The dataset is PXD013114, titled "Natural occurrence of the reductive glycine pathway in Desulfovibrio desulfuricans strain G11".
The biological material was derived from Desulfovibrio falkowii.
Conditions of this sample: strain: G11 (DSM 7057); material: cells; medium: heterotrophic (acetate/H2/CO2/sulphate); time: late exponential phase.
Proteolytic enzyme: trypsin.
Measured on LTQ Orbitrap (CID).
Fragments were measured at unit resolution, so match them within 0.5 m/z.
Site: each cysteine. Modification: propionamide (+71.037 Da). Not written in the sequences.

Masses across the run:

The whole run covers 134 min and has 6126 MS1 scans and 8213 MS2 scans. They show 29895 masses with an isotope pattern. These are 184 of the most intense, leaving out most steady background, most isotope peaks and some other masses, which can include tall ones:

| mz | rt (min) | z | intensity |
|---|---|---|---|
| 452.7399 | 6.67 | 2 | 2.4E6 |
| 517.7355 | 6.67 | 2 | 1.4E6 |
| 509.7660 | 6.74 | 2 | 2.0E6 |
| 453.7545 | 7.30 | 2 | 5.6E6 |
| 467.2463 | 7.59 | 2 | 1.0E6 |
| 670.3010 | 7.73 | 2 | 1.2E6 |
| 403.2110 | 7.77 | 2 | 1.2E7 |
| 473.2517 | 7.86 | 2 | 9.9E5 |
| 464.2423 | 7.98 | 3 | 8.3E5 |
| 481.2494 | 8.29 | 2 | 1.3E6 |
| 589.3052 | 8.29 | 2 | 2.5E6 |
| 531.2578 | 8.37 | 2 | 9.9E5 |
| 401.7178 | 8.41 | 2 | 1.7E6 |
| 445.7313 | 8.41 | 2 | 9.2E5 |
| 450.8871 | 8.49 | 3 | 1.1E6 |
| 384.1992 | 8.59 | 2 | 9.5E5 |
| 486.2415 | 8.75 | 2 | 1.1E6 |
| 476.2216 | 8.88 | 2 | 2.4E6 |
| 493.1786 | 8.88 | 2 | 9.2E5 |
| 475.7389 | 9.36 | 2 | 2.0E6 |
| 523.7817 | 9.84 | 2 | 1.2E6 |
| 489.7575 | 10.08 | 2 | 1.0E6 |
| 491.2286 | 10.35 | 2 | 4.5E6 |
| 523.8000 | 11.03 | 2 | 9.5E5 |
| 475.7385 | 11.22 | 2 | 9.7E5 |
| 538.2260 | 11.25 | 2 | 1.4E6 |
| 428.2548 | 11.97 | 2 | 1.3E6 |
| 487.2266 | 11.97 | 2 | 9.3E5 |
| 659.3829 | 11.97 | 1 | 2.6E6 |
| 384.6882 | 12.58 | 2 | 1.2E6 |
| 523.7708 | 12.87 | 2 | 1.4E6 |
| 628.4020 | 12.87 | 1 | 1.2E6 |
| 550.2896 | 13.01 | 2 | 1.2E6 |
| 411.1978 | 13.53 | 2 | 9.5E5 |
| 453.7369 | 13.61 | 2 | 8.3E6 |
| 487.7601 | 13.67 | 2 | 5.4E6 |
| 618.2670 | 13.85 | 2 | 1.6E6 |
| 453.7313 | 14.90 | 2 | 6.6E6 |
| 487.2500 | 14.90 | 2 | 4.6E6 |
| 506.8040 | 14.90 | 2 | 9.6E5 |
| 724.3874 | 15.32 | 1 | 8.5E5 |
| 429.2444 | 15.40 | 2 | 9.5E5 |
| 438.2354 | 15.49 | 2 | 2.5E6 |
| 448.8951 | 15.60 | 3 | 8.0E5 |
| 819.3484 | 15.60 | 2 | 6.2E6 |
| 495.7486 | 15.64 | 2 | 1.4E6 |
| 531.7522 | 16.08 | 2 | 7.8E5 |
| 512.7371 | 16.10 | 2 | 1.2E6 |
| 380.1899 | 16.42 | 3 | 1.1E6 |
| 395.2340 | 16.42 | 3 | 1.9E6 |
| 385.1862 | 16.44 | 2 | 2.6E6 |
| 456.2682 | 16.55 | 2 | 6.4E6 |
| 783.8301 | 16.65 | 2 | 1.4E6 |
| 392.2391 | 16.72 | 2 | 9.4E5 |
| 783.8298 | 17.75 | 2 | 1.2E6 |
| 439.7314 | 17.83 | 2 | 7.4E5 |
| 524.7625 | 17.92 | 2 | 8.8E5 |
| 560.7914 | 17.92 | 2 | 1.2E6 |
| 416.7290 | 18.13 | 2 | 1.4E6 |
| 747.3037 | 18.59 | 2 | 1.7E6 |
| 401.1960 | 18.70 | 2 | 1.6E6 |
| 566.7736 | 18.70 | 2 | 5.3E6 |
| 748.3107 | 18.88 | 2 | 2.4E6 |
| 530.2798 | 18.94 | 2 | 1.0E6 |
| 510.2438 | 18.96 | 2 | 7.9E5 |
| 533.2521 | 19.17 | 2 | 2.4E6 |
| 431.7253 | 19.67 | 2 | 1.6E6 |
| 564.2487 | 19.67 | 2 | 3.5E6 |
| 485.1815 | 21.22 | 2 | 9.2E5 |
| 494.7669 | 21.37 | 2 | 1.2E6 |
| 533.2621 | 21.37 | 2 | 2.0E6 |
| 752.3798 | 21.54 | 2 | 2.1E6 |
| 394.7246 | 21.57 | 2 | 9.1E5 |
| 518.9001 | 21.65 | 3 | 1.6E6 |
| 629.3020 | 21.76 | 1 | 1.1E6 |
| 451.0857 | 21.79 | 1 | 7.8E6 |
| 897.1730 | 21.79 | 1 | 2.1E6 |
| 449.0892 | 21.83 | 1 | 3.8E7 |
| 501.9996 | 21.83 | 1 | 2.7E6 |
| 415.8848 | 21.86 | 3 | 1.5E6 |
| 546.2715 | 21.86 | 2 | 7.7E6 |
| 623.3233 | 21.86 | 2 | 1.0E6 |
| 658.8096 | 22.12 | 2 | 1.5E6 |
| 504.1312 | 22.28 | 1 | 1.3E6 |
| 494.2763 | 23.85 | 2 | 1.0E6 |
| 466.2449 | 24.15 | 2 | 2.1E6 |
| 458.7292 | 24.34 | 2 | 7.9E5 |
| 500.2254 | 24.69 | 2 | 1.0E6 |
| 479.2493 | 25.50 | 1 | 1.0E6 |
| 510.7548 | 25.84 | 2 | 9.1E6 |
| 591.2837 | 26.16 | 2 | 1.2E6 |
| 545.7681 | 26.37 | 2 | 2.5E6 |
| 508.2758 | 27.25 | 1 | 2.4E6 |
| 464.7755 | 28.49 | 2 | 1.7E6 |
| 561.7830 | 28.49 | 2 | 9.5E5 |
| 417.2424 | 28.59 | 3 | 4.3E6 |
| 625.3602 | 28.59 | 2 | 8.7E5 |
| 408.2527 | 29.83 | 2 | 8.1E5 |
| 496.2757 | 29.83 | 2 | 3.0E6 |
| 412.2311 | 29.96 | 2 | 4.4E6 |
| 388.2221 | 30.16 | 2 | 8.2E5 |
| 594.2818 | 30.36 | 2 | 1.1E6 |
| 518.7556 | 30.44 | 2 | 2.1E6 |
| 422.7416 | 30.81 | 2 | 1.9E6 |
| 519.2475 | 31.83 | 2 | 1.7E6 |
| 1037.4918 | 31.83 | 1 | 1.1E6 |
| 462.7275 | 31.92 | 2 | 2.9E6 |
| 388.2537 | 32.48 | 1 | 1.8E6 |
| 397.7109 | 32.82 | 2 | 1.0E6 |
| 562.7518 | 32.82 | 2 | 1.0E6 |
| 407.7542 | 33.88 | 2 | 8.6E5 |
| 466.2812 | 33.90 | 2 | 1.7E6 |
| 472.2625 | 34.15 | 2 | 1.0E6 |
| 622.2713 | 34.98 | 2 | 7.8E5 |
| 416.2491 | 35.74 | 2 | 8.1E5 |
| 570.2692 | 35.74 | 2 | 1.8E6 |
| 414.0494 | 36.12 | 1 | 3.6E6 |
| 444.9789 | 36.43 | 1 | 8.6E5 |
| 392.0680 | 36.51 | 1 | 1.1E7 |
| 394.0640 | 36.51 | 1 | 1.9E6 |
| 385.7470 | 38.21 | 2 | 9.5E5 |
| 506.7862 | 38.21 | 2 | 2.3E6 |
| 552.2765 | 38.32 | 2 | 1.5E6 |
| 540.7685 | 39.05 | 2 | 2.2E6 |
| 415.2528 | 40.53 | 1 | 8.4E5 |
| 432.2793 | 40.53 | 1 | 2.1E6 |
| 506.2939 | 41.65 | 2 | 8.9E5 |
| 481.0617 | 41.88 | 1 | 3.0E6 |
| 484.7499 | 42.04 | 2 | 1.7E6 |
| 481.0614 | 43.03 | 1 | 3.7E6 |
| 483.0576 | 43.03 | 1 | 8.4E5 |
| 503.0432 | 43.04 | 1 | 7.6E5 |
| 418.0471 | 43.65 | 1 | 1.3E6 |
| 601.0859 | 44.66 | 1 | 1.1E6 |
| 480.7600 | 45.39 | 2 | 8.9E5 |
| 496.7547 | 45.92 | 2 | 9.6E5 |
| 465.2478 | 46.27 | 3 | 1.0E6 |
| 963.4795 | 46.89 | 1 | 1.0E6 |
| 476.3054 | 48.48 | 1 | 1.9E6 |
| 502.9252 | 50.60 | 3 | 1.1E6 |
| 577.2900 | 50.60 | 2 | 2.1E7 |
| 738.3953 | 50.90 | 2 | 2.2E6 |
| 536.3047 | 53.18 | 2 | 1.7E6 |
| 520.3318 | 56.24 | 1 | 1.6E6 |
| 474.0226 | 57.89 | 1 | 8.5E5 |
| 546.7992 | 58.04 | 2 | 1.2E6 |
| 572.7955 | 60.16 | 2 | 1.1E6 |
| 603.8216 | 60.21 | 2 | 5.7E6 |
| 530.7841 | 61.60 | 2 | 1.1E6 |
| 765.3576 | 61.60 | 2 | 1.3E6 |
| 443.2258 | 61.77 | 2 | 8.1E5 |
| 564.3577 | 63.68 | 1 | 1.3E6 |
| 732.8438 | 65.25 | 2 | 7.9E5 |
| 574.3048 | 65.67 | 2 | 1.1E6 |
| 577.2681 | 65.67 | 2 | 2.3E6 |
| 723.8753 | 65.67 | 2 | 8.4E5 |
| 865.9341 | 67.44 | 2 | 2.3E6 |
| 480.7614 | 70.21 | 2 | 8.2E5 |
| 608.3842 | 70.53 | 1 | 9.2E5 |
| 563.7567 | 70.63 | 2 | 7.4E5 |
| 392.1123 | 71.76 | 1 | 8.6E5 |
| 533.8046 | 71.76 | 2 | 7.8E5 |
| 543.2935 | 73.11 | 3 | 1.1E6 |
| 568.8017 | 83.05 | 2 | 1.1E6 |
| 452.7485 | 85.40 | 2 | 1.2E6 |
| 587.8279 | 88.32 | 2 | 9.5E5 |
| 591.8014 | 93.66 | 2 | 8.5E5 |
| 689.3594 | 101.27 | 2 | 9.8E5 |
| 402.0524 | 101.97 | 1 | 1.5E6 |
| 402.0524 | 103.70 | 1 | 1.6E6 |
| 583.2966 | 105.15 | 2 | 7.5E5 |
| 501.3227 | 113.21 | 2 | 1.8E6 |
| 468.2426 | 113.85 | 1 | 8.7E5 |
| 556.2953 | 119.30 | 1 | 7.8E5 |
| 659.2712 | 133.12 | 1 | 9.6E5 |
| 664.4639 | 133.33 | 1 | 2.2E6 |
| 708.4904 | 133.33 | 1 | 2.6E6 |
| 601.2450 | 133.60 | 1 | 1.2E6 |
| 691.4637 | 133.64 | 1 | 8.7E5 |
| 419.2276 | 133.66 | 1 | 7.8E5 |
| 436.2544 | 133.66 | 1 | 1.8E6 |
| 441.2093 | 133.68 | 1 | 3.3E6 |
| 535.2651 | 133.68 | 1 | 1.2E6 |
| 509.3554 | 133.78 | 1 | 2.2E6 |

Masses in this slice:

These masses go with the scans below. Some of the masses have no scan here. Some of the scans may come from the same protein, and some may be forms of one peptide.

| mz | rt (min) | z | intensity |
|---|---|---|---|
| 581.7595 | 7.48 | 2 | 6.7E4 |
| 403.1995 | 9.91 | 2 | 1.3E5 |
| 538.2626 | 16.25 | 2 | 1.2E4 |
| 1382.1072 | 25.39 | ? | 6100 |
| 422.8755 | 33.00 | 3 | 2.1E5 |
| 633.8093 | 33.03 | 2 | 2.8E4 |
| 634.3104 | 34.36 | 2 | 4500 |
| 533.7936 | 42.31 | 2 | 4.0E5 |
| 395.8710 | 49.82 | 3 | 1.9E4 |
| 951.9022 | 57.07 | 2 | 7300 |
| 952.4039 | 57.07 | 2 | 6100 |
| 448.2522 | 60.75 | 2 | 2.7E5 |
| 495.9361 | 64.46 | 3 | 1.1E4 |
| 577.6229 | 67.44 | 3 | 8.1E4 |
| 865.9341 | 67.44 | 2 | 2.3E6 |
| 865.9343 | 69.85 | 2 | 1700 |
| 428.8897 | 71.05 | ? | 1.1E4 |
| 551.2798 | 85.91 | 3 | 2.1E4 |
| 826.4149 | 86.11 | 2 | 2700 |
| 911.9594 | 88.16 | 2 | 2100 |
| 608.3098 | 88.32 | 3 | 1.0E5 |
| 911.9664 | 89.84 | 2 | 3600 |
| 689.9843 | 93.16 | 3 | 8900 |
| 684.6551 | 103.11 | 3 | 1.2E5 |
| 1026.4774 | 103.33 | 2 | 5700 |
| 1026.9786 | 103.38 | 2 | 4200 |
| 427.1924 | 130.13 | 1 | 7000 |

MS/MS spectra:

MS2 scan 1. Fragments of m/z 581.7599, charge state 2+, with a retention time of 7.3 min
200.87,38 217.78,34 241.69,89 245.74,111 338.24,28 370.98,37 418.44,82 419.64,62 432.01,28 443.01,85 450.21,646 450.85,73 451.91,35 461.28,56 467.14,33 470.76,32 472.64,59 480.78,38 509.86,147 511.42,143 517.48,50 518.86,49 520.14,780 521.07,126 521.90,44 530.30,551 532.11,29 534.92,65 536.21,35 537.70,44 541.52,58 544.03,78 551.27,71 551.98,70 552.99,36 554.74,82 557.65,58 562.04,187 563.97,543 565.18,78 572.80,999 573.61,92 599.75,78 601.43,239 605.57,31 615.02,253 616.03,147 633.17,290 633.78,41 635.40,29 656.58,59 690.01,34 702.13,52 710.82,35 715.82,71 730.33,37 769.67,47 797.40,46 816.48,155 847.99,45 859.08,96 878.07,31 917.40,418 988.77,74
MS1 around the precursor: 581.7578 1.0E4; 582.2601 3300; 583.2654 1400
Potential peptides:
  ACTNTAPEER (secure)
Marked peaks: 245.74 (b2) | 443.01 (b4-H2O) | 450.21 (y8-H2O^2) | 461.28 (b4) | 530.30 (y4) | 562.04 (b5) | 572.80 (p-H2O^2) | 601.43 (y5) | 615.02 (b6-H2O) | 633.17 (b6) | 730.33 (b7) | 816.48 (y7) | 859.08 (b8) | 917.40 (y8)

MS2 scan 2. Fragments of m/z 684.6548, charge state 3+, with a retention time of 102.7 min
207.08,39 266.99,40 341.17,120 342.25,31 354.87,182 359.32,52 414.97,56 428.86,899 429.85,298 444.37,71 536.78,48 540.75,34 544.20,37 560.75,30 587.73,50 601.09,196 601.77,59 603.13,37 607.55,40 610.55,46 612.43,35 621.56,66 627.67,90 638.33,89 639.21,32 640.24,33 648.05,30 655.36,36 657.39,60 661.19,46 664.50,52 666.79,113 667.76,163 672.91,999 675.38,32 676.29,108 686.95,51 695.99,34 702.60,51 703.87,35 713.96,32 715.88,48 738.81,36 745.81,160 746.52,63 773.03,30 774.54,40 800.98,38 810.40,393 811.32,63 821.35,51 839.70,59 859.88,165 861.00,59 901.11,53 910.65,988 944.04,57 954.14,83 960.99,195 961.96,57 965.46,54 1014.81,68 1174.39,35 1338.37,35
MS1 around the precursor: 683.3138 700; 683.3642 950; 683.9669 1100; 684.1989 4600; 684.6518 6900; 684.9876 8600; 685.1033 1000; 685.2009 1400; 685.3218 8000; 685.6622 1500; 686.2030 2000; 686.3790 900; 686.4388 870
Potential peptides:
  MTTVEGLFTCADGVGASGHK (secure)
Marked peaks: 341.17 (y3) | 536.78 (y11^2) | 544.20 (b5-H2O) | 638.33 (y7-NH3) | 639.21 (y7-NH3 isotope) | 655.36 (y7) | 745.81 (y15^2) | 810.40 (y16^2) | 859.88 (y17^2) | 910.65 (y18^2) | 960.99 (y19^2)

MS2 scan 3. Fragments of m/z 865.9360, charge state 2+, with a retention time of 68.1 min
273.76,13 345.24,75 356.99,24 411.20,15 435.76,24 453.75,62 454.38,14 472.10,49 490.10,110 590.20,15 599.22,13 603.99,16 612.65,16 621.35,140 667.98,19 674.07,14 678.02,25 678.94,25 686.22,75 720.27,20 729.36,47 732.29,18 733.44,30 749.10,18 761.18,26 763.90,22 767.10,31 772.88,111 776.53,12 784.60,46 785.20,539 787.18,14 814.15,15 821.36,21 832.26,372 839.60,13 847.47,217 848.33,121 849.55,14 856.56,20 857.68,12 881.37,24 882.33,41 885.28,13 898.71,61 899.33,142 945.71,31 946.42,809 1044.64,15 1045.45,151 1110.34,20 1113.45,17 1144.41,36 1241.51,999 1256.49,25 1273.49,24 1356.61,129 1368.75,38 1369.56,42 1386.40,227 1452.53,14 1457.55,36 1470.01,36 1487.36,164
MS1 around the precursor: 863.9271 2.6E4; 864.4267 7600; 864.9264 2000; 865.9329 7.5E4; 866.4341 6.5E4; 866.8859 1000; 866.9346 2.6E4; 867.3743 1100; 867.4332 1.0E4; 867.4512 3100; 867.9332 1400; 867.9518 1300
Potential peptides:
  DASTDPVVNPNYITPK (secure)
Marked peaks: 345.24 (y3) | 356.99 (b4-H2O) | 472.10 (b5-H2O) | 490.10 (b5) | 621.35 (y5) | 686.22 (b7) | 729.36 (y13^2) | 763.90 (y14-H2O^2) | 767.10 (b8-H2O) | 772.88 (y14^2) | 785.20 (b8) | 832.26 (y7) | 881.37 (b9-H2O) | 882.33 (b9-NH3) | 899.33 (b9) | 946.42 (y8) | 1045.45 (y9) | 1144.41 (y10) | 1241.51 (y11) | 1256.49 (b12-NH3) | 1273.49 (b12) | 1356.61 (y12) | 1369.56 (b13-NH3) | 1386.40 (b13) | 1457.55 (y13) | 1487.36 (b14)

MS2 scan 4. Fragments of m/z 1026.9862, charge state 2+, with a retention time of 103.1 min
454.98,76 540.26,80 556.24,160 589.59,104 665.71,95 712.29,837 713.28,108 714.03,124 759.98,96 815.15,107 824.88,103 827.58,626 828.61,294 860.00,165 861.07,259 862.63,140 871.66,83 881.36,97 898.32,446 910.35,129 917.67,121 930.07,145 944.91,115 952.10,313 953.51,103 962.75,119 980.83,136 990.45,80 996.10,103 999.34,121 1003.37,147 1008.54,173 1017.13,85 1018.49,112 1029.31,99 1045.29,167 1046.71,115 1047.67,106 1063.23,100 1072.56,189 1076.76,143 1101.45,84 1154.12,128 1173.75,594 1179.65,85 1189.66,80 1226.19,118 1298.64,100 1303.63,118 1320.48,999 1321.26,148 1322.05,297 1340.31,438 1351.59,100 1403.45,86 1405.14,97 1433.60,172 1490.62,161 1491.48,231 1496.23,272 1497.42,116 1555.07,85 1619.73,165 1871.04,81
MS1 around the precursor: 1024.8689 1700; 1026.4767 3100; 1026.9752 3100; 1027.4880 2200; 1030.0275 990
Potential peptides:
  MTTVEGLFTCADGVGASGHK via the M+1 peak (secure)
Marked peaks: 556.24 (y6) | 712.29 (y8) | 713.28 (y8 isotope) | 827.58 (y9) | 828.61 (y9 isotope) | 860.00 (y17^2) | 881.36 (y10-NH3) | 898.32 (y10) | 910.35 (y18^2) | 952.10 (y19-H2O^2) | 953.51 (b19^2) | 1072.56 (y11) | 1173.75 (y12) | 1320.48 (y13) | 1340.31 (b12) | 1433.60 (y14) | 1490.62 (y15) | 1619.73 (y16)

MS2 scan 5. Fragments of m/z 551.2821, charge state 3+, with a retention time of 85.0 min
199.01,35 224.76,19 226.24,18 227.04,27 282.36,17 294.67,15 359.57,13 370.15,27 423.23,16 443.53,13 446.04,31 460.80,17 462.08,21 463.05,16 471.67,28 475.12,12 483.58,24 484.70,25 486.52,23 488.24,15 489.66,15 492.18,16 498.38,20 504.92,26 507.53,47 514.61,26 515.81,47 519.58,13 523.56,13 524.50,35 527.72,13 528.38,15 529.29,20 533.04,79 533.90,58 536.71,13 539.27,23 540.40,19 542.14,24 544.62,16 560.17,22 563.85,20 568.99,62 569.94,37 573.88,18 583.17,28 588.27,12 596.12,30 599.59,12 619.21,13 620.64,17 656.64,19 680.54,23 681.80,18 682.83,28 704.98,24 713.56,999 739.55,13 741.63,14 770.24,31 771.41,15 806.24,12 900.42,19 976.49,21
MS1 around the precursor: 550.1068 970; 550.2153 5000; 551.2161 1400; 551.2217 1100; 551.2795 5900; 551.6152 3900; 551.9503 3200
Potential peptides:
  LIYRPYYNFM(ox)AGK (favoured)
Marked peaks: 199.01 (a2) | 227.04 (b2) | 504.92 (y8^2) | 542.14 (b8^2) | 568.99 (y5) | 713.56 (y11^2)

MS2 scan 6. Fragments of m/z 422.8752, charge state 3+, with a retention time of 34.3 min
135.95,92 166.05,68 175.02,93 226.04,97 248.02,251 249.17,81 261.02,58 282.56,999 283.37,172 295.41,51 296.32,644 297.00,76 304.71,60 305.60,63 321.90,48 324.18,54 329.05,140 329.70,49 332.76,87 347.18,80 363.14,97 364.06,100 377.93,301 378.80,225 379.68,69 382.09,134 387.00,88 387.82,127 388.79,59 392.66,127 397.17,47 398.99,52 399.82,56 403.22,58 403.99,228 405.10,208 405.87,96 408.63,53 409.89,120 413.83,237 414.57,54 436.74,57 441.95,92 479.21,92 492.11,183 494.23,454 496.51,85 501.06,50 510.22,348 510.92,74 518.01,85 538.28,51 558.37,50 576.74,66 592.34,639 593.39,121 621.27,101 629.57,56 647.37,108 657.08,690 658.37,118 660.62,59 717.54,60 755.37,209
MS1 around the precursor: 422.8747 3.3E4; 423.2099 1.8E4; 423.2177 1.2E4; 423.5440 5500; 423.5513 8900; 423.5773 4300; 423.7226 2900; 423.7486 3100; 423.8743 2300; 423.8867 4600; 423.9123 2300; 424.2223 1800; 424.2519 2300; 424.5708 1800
Potential peptides:
  EGRGPIYMDTK (secure)
Marked peaks: 135.95 (imm Y) | 248.02 (y2) | 305.60 (b6^2) | 329.05 (y5^2) | 363.14 (y3) | 382.09 (b4-H2O) | 387.00 (b7^2) | 494.23 (y4) | 510.22 (b9^2) | 657.08 (y5)

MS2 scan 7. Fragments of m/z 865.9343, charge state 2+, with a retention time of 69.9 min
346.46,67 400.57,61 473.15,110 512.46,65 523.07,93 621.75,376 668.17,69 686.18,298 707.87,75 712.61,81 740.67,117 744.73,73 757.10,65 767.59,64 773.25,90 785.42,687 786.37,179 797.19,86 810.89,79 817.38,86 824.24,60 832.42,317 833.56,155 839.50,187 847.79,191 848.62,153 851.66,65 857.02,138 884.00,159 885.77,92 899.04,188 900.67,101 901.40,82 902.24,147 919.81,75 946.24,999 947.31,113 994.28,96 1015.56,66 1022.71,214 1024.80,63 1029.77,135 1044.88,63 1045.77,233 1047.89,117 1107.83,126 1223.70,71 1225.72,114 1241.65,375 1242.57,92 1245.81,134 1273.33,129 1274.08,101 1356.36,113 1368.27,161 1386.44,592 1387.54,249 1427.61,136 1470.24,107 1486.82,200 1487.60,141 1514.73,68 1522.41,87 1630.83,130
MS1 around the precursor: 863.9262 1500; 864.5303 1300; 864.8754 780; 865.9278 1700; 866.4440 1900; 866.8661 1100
The same precursor as scan 3, but 2 min later. The peaks in common include scan 3's b7, b8, b12, b13, y7, y8 and y11.
Potential peptides:
  DASTDPVVNPNYITPK (secure)
Marked peaks: 621.75 (y11^2) | 668.17 (b7-H2O) | 686.18 (b7) | 785.42 (b8) | 786.37 (b8 isotope) | 832.42 (y7) | 833.56 (y7 isotope) | 857.02 (p-H2O^2) | 946.24 (y8) | 947.31 (y8 isotope) | 1223.70 (y11-H2O) | 1241.65 (y11) | 1242.57 (y11 isotope) | 1273.33 (b12) | 1386.44 (b13) | 1387.54 (b13 isotope)

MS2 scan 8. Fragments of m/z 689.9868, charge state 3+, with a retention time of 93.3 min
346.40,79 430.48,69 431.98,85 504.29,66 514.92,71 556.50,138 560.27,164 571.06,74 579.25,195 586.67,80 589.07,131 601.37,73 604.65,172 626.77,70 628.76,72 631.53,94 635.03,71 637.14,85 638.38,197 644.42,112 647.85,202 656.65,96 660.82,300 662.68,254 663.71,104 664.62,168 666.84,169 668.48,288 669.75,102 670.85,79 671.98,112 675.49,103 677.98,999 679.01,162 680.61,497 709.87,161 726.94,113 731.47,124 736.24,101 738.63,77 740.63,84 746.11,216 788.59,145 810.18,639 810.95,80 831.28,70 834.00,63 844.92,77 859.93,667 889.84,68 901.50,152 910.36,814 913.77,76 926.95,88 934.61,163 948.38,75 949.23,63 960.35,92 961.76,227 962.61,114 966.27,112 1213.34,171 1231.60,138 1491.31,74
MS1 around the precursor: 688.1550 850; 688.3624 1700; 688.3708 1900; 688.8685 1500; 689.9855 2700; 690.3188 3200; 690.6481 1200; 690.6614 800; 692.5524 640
Relative to scan 2, the neutral mass is about 16.00 Da heavier. Recurring here: scan 2's y15^2, y16^2, y17^2 and y18^2.
Potential peptides:
  M(ox)TTVEGLFTCADGVGASGHK (probable)
Marked peaks: 556.50 (y6) | 560.27 (b5-H2O) | 638.38 (y7-NH3) | 660.82 (y13^2) | 669.75 (b12-H2O^2) | 746.11 (y15^2) | 810.18 (y16^2) | 859.93 (y17^2) | 901.50 (y18-H2O^2) | 910.36 (y18^2) | 961.76 (b19^2)

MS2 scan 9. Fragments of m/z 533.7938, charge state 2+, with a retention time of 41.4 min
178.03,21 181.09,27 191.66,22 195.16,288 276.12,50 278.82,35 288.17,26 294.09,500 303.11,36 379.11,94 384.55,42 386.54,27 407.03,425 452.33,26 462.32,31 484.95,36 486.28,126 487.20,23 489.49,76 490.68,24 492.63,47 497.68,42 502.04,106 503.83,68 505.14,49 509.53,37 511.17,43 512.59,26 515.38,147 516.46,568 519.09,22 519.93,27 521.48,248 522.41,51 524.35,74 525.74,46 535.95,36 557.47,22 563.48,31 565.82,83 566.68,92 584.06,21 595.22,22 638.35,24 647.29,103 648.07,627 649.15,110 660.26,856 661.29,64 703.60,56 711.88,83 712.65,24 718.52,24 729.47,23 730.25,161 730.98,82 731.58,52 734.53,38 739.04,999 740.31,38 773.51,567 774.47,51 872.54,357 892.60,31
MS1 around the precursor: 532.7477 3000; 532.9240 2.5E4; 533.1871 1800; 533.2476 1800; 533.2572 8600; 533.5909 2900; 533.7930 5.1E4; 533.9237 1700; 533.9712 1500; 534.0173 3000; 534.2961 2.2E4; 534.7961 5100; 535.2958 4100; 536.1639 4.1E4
Potential peptides:
  GHVIPTCLR (secure)
Marked peaks: 195.16 (b2) | 276.12 (b3-H2O) | 288.17 (y2) | 294.09 (b3) | 407.03 (b4) | 462.32 (y3) | 486.28 (b5-H2O) | 487.20 (b5-H2O isotope) | 660.26 (y5) | 661.29 (y5 isotope) | 773.51 (y6) | 774.47 (y6 isotope) | 872.54 (y7) | 892.60 (b8)

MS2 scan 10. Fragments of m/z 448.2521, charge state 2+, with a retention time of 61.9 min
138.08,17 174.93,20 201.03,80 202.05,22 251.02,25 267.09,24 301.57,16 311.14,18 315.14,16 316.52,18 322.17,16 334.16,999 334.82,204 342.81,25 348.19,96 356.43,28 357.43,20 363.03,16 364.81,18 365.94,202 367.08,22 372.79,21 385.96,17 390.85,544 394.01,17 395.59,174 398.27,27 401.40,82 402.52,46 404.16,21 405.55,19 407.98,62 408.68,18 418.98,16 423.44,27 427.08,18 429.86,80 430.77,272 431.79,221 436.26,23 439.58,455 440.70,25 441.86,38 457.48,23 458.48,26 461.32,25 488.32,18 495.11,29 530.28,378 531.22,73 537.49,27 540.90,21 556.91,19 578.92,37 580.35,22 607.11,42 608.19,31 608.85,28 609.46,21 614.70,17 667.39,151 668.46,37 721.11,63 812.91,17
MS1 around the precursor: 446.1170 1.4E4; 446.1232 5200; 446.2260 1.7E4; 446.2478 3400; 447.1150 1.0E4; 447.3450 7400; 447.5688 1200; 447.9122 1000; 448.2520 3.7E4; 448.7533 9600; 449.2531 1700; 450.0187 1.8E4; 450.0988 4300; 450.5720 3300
Potential peptides:
  DLHELLR (secure)
Marked peaks: 174.93 (y1) | 201.03 (a2) | 334.16 (y5^2) | 348.19 (b3-H2O) | 365.94 (b3) | 367.08 (b3 isotope) | 390.85 (y6^2) | 401.40 (y3) | 439.58 (p-H2O^2) | 495.11 (b4) | 530.28 (y4) | 531.22 (y4 isotope) | 667.39 (y5) | 668.46 (y5 isotope)

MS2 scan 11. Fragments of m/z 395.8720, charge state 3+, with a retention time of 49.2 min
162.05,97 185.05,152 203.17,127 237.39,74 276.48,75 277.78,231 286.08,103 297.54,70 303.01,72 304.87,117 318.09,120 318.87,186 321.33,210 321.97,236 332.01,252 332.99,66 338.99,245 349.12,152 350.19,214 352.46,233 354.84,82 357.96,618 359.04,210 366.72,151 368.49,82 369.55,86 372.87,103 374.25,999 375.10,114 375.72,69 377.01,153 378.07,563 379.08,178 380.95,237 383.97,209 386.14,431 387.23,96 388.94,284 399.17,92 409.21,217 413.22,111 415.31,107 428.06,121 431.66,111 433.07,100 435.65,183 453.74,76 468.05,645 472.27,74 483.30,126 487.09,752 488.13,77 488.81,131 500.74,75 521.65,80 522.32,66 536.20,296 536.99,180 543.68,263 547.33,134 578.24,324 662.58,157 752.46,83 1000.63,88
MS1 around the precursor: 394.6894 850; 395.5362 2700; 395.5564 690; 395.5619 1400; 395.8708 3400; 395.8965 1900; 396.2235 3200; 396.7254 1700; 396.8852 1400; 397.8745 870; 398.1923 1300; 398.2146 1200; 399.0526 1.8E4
Potential peptides:
  LHM(ox)QHISFR via the M+1 peak (probable)
Marked peaks: 357.96 (y8^3) | 388.94 (b6^2) | 409.21 (y3) | 468.05 (y7^2) | 522.32 (y4) | 536.20 (y8^2)

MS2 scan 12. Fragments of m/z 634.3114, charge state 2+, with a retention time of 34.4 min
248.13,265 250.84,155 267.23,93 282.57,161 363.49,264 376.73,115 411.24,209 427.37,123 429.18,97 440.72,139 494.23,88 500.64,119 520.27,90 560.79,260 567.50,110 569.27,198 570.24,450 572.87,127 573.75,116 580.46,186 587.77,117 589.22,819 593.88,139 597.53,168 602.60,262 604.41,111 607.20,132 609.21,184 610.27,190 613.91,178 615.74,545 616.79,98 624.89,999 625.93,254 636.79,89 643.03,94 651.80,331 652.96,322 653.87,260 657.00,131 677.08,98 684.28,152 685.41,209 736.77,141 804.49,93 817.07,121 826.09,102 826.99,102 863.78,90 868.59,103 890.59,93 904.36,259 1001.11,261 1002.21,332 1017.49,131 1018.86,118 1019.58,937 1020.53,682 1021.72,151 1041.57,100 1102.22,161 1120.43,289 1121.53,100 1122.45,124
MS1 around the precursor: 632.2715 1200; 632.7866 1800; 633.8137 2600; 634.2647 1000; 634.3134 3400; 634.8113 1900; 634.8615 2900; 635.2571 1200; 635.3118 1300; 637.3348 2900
Potential peptides:
  EGRGPIYMDTK via the M+1 peak (secure)
Marked peaks: 248.13 (y2) | 494.23 (y4) | 569.27 (y10^2) | 610.27 (b6) | 624.89 (p-H2O^2) | 904.36 (b8) | 1019.58 (b9) | 1020.53 (b9 isotope) | 1120.43 (b10) | 1121.53 (b10 isotope)

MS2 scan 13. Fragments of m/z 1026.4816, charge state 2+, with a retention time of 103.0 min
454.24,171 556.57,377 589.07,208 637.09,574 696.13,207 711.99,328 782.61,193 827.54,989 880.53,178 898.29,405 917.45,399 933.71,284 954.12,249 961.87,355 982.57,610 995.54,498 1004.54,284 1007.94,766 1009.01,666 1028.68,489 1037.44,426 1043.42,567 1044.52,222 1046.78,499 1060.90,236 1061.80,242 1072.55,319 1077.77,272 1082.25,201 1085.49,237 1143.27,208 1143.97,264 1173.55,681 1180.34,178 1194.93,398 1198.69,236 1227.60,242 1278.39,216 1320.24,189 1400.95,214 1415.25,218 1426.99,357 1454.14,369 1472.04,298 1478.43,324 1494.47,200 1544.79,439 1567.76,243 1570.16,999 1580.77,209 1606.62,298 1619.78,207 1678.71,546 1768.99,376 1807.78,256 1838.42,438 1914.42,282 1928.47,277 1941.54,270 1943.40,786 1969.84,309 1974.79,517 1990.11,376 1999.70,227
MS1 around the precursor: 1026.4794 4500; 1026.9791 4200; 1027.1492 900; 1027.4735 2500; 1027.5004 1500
Potential peptides:
  MTTVEGLFTCADGVGASGHK (probable)
Marked peaks: 556.57 (y6) | 827.54 (y9) | 880.53 (y10-H2O) | 898.29 (y10) | 1072.55 (y11) | 1173.55 (y12) | 1619.78 (y16) | 1768.99 (b18)

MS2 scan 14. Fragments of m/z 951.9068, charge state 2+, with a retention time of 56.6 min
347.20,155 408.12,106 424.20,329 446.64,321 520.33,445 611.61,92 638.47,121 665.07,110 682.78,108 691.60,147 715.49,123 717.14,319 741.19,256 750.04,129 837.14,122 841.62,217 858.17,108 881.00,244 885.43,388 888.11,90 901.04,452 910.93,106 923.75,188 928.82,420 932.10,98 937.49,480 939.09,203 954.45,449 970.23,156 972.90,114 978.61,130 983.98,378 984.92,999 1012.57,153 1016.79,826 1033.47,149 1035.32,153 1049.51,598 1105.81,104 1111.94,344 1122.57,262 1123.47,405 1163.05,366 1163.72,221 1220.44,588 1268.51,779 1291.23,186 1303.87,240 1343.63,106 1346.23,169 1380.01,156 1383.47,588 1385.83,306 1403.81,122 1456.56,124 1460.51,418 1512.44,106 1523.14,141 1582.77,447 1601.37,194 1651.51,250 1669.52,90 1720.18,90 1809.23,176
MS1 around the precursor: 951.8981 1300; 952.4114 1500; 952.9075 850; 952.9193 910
Potential peptides:
  CTDEYGGGVSTYYTTSK (favoured)
Marked peaks: 520.33 (b4) | 665.07 (b5-H2O) | 1049.51 (y9) | 1123.47 (b11-H2O) | 1163.72 (y11) | 1220.44 (y12) | 1383.47 (y13) | 1512.44 (y14) | 1651.51 (b15-H2O) | 1669.52 (b15)

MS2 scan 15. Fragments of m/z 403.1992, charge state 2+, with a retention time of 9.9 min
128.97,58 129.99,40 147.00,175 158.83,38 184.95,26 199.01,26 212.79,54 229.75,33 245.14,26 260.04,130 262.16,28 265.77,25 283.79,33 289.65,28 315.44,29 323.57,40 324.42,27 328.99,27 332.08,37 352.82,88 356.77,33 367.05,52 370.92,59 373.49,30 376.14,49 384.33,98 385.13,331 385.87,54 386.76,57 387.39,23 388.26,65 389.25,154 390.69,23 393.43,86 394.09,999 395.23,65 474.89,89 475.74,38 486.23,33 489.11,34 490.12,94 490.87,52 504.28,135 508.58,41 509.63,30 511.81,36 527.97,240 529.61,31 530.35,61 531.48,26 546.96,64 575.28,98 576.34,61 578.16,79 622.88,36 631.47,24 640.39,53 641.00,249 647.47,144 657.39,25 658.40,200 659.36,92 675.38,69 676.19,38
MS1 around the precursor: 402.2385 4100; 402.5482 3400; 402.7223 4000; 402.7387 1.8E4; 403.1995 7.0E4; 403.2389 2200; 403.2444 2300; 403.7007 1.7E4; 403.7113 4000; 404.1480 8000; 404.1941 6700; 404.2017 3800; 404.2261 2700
Potential peptides:
  ETADELK (secure)
Marked peaks: 147.00 (y1) | 260.04 (y2) | 389.25 (y3) | 394.09 (p-H2O^2) | 486.23 (y4-H2O) | 504.28 (y4) | 575.28 (y5) | 658.40 (y6-H2O)

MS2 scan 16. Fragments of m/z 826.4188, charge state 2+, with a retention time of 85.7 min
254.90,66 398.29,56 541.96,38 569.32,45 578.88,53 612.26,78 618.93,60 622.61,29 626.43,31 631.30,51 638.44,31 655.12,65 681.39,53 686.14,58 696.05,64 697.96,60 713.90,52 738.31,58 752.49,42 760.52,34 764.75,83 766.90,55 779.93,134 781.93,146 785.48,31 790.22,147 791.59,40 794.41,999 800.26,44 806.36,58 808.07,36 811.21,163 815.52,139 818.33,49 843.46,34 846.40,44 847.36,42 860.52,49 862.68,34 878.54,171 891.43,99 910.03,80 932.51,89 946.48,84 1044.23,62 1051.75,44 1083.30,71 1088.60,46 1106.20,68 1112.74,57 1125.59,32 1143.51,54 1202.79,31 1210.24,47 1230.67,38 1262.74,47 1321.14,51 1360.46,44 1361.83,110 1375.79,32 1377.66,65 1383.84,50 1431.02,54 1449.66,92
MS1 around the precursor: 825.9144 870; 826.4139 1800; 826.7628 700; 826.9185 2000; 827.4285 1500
Potential peptides:
  LIYRPYYNFM(ox)AGK (probable)
Marked peaks: 806.36 (b6) | 1083.30 (b8) | 1106.20 (y9) | 1360.46 (b10-NH3) | 1377.66 (b10)

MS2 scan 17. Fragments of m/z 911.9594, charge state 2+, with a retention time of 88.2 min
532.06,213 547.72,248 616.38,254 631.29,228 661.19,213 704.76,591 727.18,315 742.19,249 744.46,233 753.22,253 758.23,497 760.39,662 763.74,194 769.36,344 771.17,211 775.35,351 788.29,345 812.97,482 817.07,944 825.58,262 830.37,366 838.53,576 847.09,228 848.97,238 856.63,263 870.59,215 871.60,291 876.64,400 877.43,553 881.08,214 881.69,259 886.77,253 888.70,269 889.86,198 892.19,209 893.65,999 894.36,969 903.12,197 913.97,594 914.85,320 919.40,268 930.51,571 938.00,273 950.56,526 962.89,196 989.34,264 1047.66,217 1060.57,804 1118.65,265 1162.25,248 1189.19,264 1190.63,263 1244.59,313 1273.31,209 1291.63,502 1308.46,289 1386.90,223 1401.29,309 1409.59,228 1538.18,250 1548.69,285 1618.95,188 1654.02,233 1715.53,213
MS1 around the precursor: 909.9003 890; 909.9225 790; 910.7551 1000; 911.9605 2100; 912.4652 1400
Potential peptides:
  TALQTTFATLNEEQQK (secure)
Marked peaks: 532.06 (y4) | 616.38 (b6) | 661.19 (y5) | 769.36 (y13^2) | 775.35 (y6) | 903.12 (p-H2O^2) | 989.34 (y8) | 1060.57 (y9) | 1190.63 (y10-NH3) | 1291.63 (b12) | 1308.46 (y11) | 1409.59 (y12) | 1548.69 (b14)

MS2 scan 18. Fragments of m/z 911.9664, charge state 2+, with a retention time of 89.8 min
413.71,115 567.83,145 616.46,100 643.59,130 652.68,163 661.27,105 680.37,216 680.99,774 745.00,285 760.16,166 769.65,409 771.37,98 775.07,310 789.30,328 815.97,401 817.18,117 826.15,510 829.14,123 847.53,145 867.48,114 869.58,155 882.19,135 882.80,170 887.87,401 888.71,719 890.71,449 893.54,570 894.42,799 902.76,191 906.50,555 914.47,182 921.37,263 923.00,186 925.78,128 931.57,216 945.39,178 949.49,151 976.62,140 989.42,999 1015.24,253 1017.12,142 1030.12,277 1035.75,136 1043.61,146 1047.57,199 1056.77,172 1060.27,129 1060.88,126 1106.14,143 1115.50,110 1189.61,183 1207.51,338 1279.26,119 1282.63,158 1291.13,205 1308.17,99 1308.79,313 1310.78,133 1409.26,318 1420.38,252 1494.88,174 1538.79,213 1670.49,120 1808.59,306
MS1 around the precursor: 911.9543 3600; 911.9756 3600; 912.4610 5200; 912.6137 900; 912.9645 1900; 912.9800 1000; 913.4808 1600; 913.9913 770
Same precursor as scan 17, but 2 min later. Recurring here: scan 17's b6, y5, y6, y8, y9, y11 and y13^2.
Potential peptides:
  TALQTTFATLNEEQQK (secure)
Marked peaks: 616.46 (b6) | 661.27 (y5) | 769.65 (y13^2) | 775.07 (y6) | 826.15 (y14^2) | 902.76 (p-H2O^2) | 989.42 (y8) | 1060.27 (y9) | 1189.61 (y10-H2O) | 1207.51 (y10) | 1308.79 (y11)

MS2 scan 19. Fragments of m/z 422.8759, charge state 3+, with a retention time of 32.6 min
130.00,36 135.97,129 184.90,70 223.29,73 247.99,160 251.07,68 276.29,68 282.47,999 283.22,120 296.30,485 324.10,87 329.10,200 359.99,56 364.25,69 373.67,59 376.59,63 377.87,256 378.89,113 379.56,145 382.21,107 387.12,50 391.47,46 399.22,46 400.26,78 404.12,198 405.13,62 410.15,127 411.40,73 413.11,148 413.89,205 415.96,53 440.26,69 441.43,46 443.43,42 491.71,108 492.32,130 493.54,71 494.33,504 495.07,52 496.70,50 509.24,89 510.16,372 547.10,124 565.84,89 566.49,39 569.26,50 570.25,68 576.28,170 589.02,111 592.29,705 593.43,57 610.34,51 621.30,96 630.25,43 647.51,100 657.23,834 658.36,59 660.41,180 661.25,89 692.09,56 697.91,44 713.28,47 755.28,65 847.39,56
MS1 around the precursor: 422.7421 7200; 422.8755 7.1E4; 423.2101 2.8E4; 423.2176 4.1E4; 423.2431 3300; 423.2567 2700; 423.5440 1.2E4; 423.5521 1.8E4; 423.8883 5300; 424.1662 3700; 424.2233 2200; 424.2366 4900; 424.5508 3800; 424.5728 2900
The same precursor as scan 6, but 2 min earlier. Recurring here: that scan's b7^2, b9^2, y2, y4, y5 and y5^2.
Potential peptides:
  EGRGPIYMDTK (secure)
Marked peaks: 130.00 (y1-NH3) | 135.97 (imm Y) | 247.99 (y2) | 329.10 (y5^2) | 382.21 (b4-H2O) | 387.12 (b7^2) | 400.26 (b4) | 494.33 (y4) | 510.16 (b9^2) | 569.26 (y10^2) | 592.29 (b6-H2O) | 593.43 (b6-H2O isotope) | 610.34 (b6) | 657.23 (y5) | 658.36 (y5 isotope)

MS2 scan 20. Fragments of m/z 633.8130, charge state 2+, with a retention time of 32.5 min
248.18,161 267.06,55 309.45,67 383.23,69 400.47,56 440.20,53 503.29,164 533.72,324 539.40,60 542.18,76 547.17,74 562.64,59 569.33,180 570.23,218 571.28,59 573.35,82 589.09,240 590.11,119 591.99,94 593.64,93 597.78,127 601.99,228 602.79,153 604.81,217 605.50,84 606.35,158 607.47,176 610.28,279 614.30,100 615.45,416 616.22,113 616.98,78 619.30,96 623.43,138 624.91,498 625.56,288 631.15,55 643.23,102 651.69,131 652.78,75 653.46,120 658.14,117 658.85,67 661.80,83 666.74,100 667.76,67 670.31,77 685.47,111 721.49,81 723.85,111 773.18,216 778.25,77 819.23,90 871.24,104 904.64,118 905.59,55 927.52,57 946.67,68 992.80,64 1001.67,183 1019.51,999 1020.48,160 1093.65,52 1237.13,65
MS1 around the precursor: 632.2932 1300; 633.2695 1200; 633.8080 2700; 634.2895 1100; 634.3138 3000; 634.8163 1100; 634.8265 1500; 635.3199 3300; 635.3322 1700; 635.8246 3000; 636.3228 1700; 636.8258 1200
Same neutral mass as scan 19, at another charge and at about the same time. Shared peaks include scan 19's b6, y2 and y10^2.
Potential peptides:
  EGRGPIYMDTK (secure)
Marked peaks: 248.18 (y2) | 383.23 (b4-NH3) | 569.33 (y10^2) | 610.28 (b6) | 624.91 (p-H2O^2) | 904.64 (b8) | 905.59 (b8 isotope) | 1019.51 (b9) | 1020.48 (b9 isotope)

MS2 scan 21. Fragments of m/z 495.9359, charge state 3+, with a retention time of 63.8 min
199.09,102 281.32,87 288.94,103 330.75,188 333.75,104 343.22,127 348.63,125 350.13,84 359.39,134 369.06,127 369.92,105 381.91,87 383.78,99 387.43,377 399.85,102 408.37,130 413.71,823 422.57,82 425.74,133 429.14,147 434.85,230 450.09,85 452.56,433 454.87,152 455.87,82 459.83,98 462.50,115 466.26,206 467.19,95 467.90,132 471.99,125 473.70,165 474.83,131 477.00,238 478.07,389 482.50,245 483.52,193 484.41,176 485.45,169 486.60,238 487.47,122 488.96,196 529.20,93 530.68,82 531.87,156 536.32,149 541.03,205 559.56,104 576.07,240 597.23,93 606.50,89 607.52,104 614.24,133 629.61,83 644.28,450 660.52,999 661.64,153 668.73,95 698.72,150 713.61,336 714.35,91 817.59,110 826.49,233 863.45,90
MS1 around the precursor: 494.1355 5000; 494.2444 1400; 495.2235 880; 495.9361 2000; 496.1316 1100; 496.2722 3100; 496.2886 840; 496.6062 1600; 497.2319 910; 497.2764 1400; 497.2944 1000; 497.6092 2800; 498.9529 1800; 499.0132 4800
Compared with scan 9, the neutral mass is about 419.21 Da heavier. Shared peaks include that scan's y5. Shifted by that mass: scan 9's b2 to 614.24 (b6 here), b3 to 713.61 (b7 here), b4 to 826.49 (b8 here).
Potential peptides:
  GYAKGHVIPTCLR (probable)
Marked peaks: 387.43 (y6^2) | 413.71 (b8^2) | 462.50 (b9^2 or y3) | 614.24 (b6) | 660.52 (y5) | 661.64 (y5 isotope) | 713.61 (b7) | 826.49 (b8)

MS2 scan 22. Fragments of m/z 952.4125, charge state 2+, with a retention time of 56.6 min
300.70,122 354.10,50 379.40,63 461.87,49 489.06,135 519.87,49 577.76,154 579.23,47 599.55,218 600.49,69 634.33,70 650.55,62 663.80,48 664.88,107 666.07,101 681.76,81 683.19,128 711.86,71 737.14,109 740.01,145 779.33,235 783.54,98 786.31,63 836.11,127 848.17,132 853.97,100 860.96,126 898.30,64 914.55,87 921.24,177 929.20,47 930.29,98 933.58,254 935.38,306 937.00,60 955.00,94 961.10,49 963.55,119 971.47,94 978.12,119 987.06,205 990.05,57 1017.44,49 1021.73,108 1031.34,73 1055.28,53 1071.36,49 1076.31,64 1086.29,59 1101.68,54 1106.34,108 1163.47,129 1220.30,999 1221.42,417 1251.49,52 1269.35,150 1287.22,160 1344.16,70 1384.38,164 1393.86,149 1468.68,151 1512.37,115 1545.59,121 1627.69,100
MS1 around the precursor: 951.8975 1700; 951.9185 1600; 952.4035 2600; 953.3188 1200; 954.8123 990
Potential peptides:
  CTDEYGGGVSTYYTTSK via the M+1 peak (secure)
Marked peaks: 519.87 (b4) | 683.19 (b5) | 740.01 (b6) | 779.33 (b7-H2O) | 836.11 (b8-H2O) | 935.38 (b9-H2O) | 1031.34 (y9-H2O) | 1106.34 (y10) | 1163.47 (y11) | 1220.30 (y12) | 1221.42 (y12 isotope) | 1512.37 (y14) | 1627.69 (y15)

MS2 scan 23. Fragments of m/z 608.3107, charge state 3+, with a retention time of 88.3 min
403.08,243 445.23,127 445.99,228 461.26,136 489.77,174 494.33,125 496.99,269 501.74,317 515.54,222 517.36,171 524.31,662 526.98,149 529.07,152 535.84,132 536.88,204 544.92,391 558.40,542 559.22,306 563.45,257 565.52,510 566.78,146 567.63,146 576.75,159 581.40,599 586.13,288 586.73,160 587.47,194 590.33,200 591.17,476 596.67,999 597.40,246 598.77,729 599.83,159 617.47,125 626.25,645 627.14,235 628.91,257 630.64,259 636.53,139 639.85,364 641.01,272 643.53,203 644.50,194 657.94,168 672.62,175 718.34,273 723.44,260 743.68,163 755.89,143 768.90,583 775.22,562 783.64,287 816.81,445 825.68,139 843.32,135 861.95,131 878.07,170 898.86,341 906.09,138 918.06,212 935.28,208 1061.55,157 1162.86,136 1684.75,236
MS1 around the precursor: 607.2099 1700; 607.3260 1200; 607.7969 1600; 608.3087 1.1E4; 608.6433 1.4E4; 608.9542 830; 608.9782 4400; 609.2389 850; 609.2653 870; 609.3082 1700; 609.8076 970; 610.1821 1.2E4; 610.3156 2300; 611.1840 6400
Potential peptides:
  TALQTTFATLNEEQQK (probable)
Marked peaks: 403.08 (y3) | 775.22 (y6 or b14^2)

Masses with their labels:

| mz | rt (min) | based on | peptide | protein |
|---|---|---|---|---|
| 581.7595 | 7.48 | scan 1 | ACTNTAPEER | aprA |
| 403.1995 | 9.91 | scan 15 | ETADELK | aprA |
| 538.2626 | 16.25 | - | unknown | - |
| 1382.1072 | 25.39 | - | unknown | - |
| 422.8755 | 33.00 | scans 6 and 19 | EGRGPIYMDTK | aprA |
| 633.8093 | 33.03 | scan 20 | EGRGPIYMDTK | aprA |
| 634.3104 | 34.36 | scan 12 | EGRGPIYMDTK via the M+1 peak | aprA |
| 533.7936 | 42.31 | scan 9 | GHVIPTCLR | aprA |
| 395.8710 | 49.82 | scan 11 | LHM(ox)QHISFR via the M+1 peak | aprA |
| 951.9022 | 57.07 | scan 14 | CTDEYGGGVSTYYTTSK (uncertain) | aprA, if the peptide is right |
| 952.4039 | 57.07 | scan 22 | CTDEYGGGVSTYYTTSK via the M+1 peak | aprA |
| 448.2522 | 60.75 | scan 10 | DLHELLR | aprA |
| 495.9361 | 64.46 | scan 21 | GYAKGHVIPTCLR | aprA |
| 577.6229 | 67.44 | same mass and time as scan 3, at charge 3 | DASTDPVVNPNYITPK | aprA |
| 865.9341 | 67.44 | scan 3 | DASTDPVVNPNYITPK | aprA |
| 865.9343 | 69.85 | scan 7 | DASTDPVVNPNYITPK | aprA |
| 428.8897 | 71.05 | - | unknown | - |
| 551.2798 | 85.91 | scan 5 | LIYRPYYNFM(ox)AGK (uncertain) | aprA, if the peptide is right |
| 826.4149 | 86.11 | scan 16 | LIYRPYYNFM(ox)AGK | aprA |
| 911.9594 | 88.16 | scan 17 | TALQTTFATLNEEQQK | aprA |
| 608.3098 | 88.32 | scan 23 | TALQTTFATLNEEQQK | aprA |
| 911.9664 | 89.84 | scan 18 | TALQTTFATLNEEQQK | aprA |
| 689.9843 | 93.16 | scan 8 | M(ox)TTVEGLFTCADGVGASGHK | aprA |
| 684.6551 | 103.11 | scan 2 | MTTVEGLFTCADGVGASGHK | aprA |
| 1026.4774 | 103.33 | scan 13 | MTTVEGLFTCADGVGASGHK | aprA |
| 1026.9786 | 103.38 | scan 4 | MTTVEGLFTCADGVGASGHK via the M+1 peak | aprA |
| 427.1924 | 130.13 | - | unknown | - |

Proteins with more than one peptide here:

- Scans 1, 2, 3, 4, 6, 7, 8, 9, 10, 11, 12, 13, 15, 16, 17, 18, 19, 20, 21, 22 and 23: 12 peptides of Adenylyl-sulfate reductase subunit alpha (aprA, A0ABQ0E4A1). These scans cover residues 322-334, 344-370, 392-401, 449-468, 500-506, 508-536, 545-561, 585-591 and 604-612 of its 662 residues. Scans 5 and 14 may belong here too.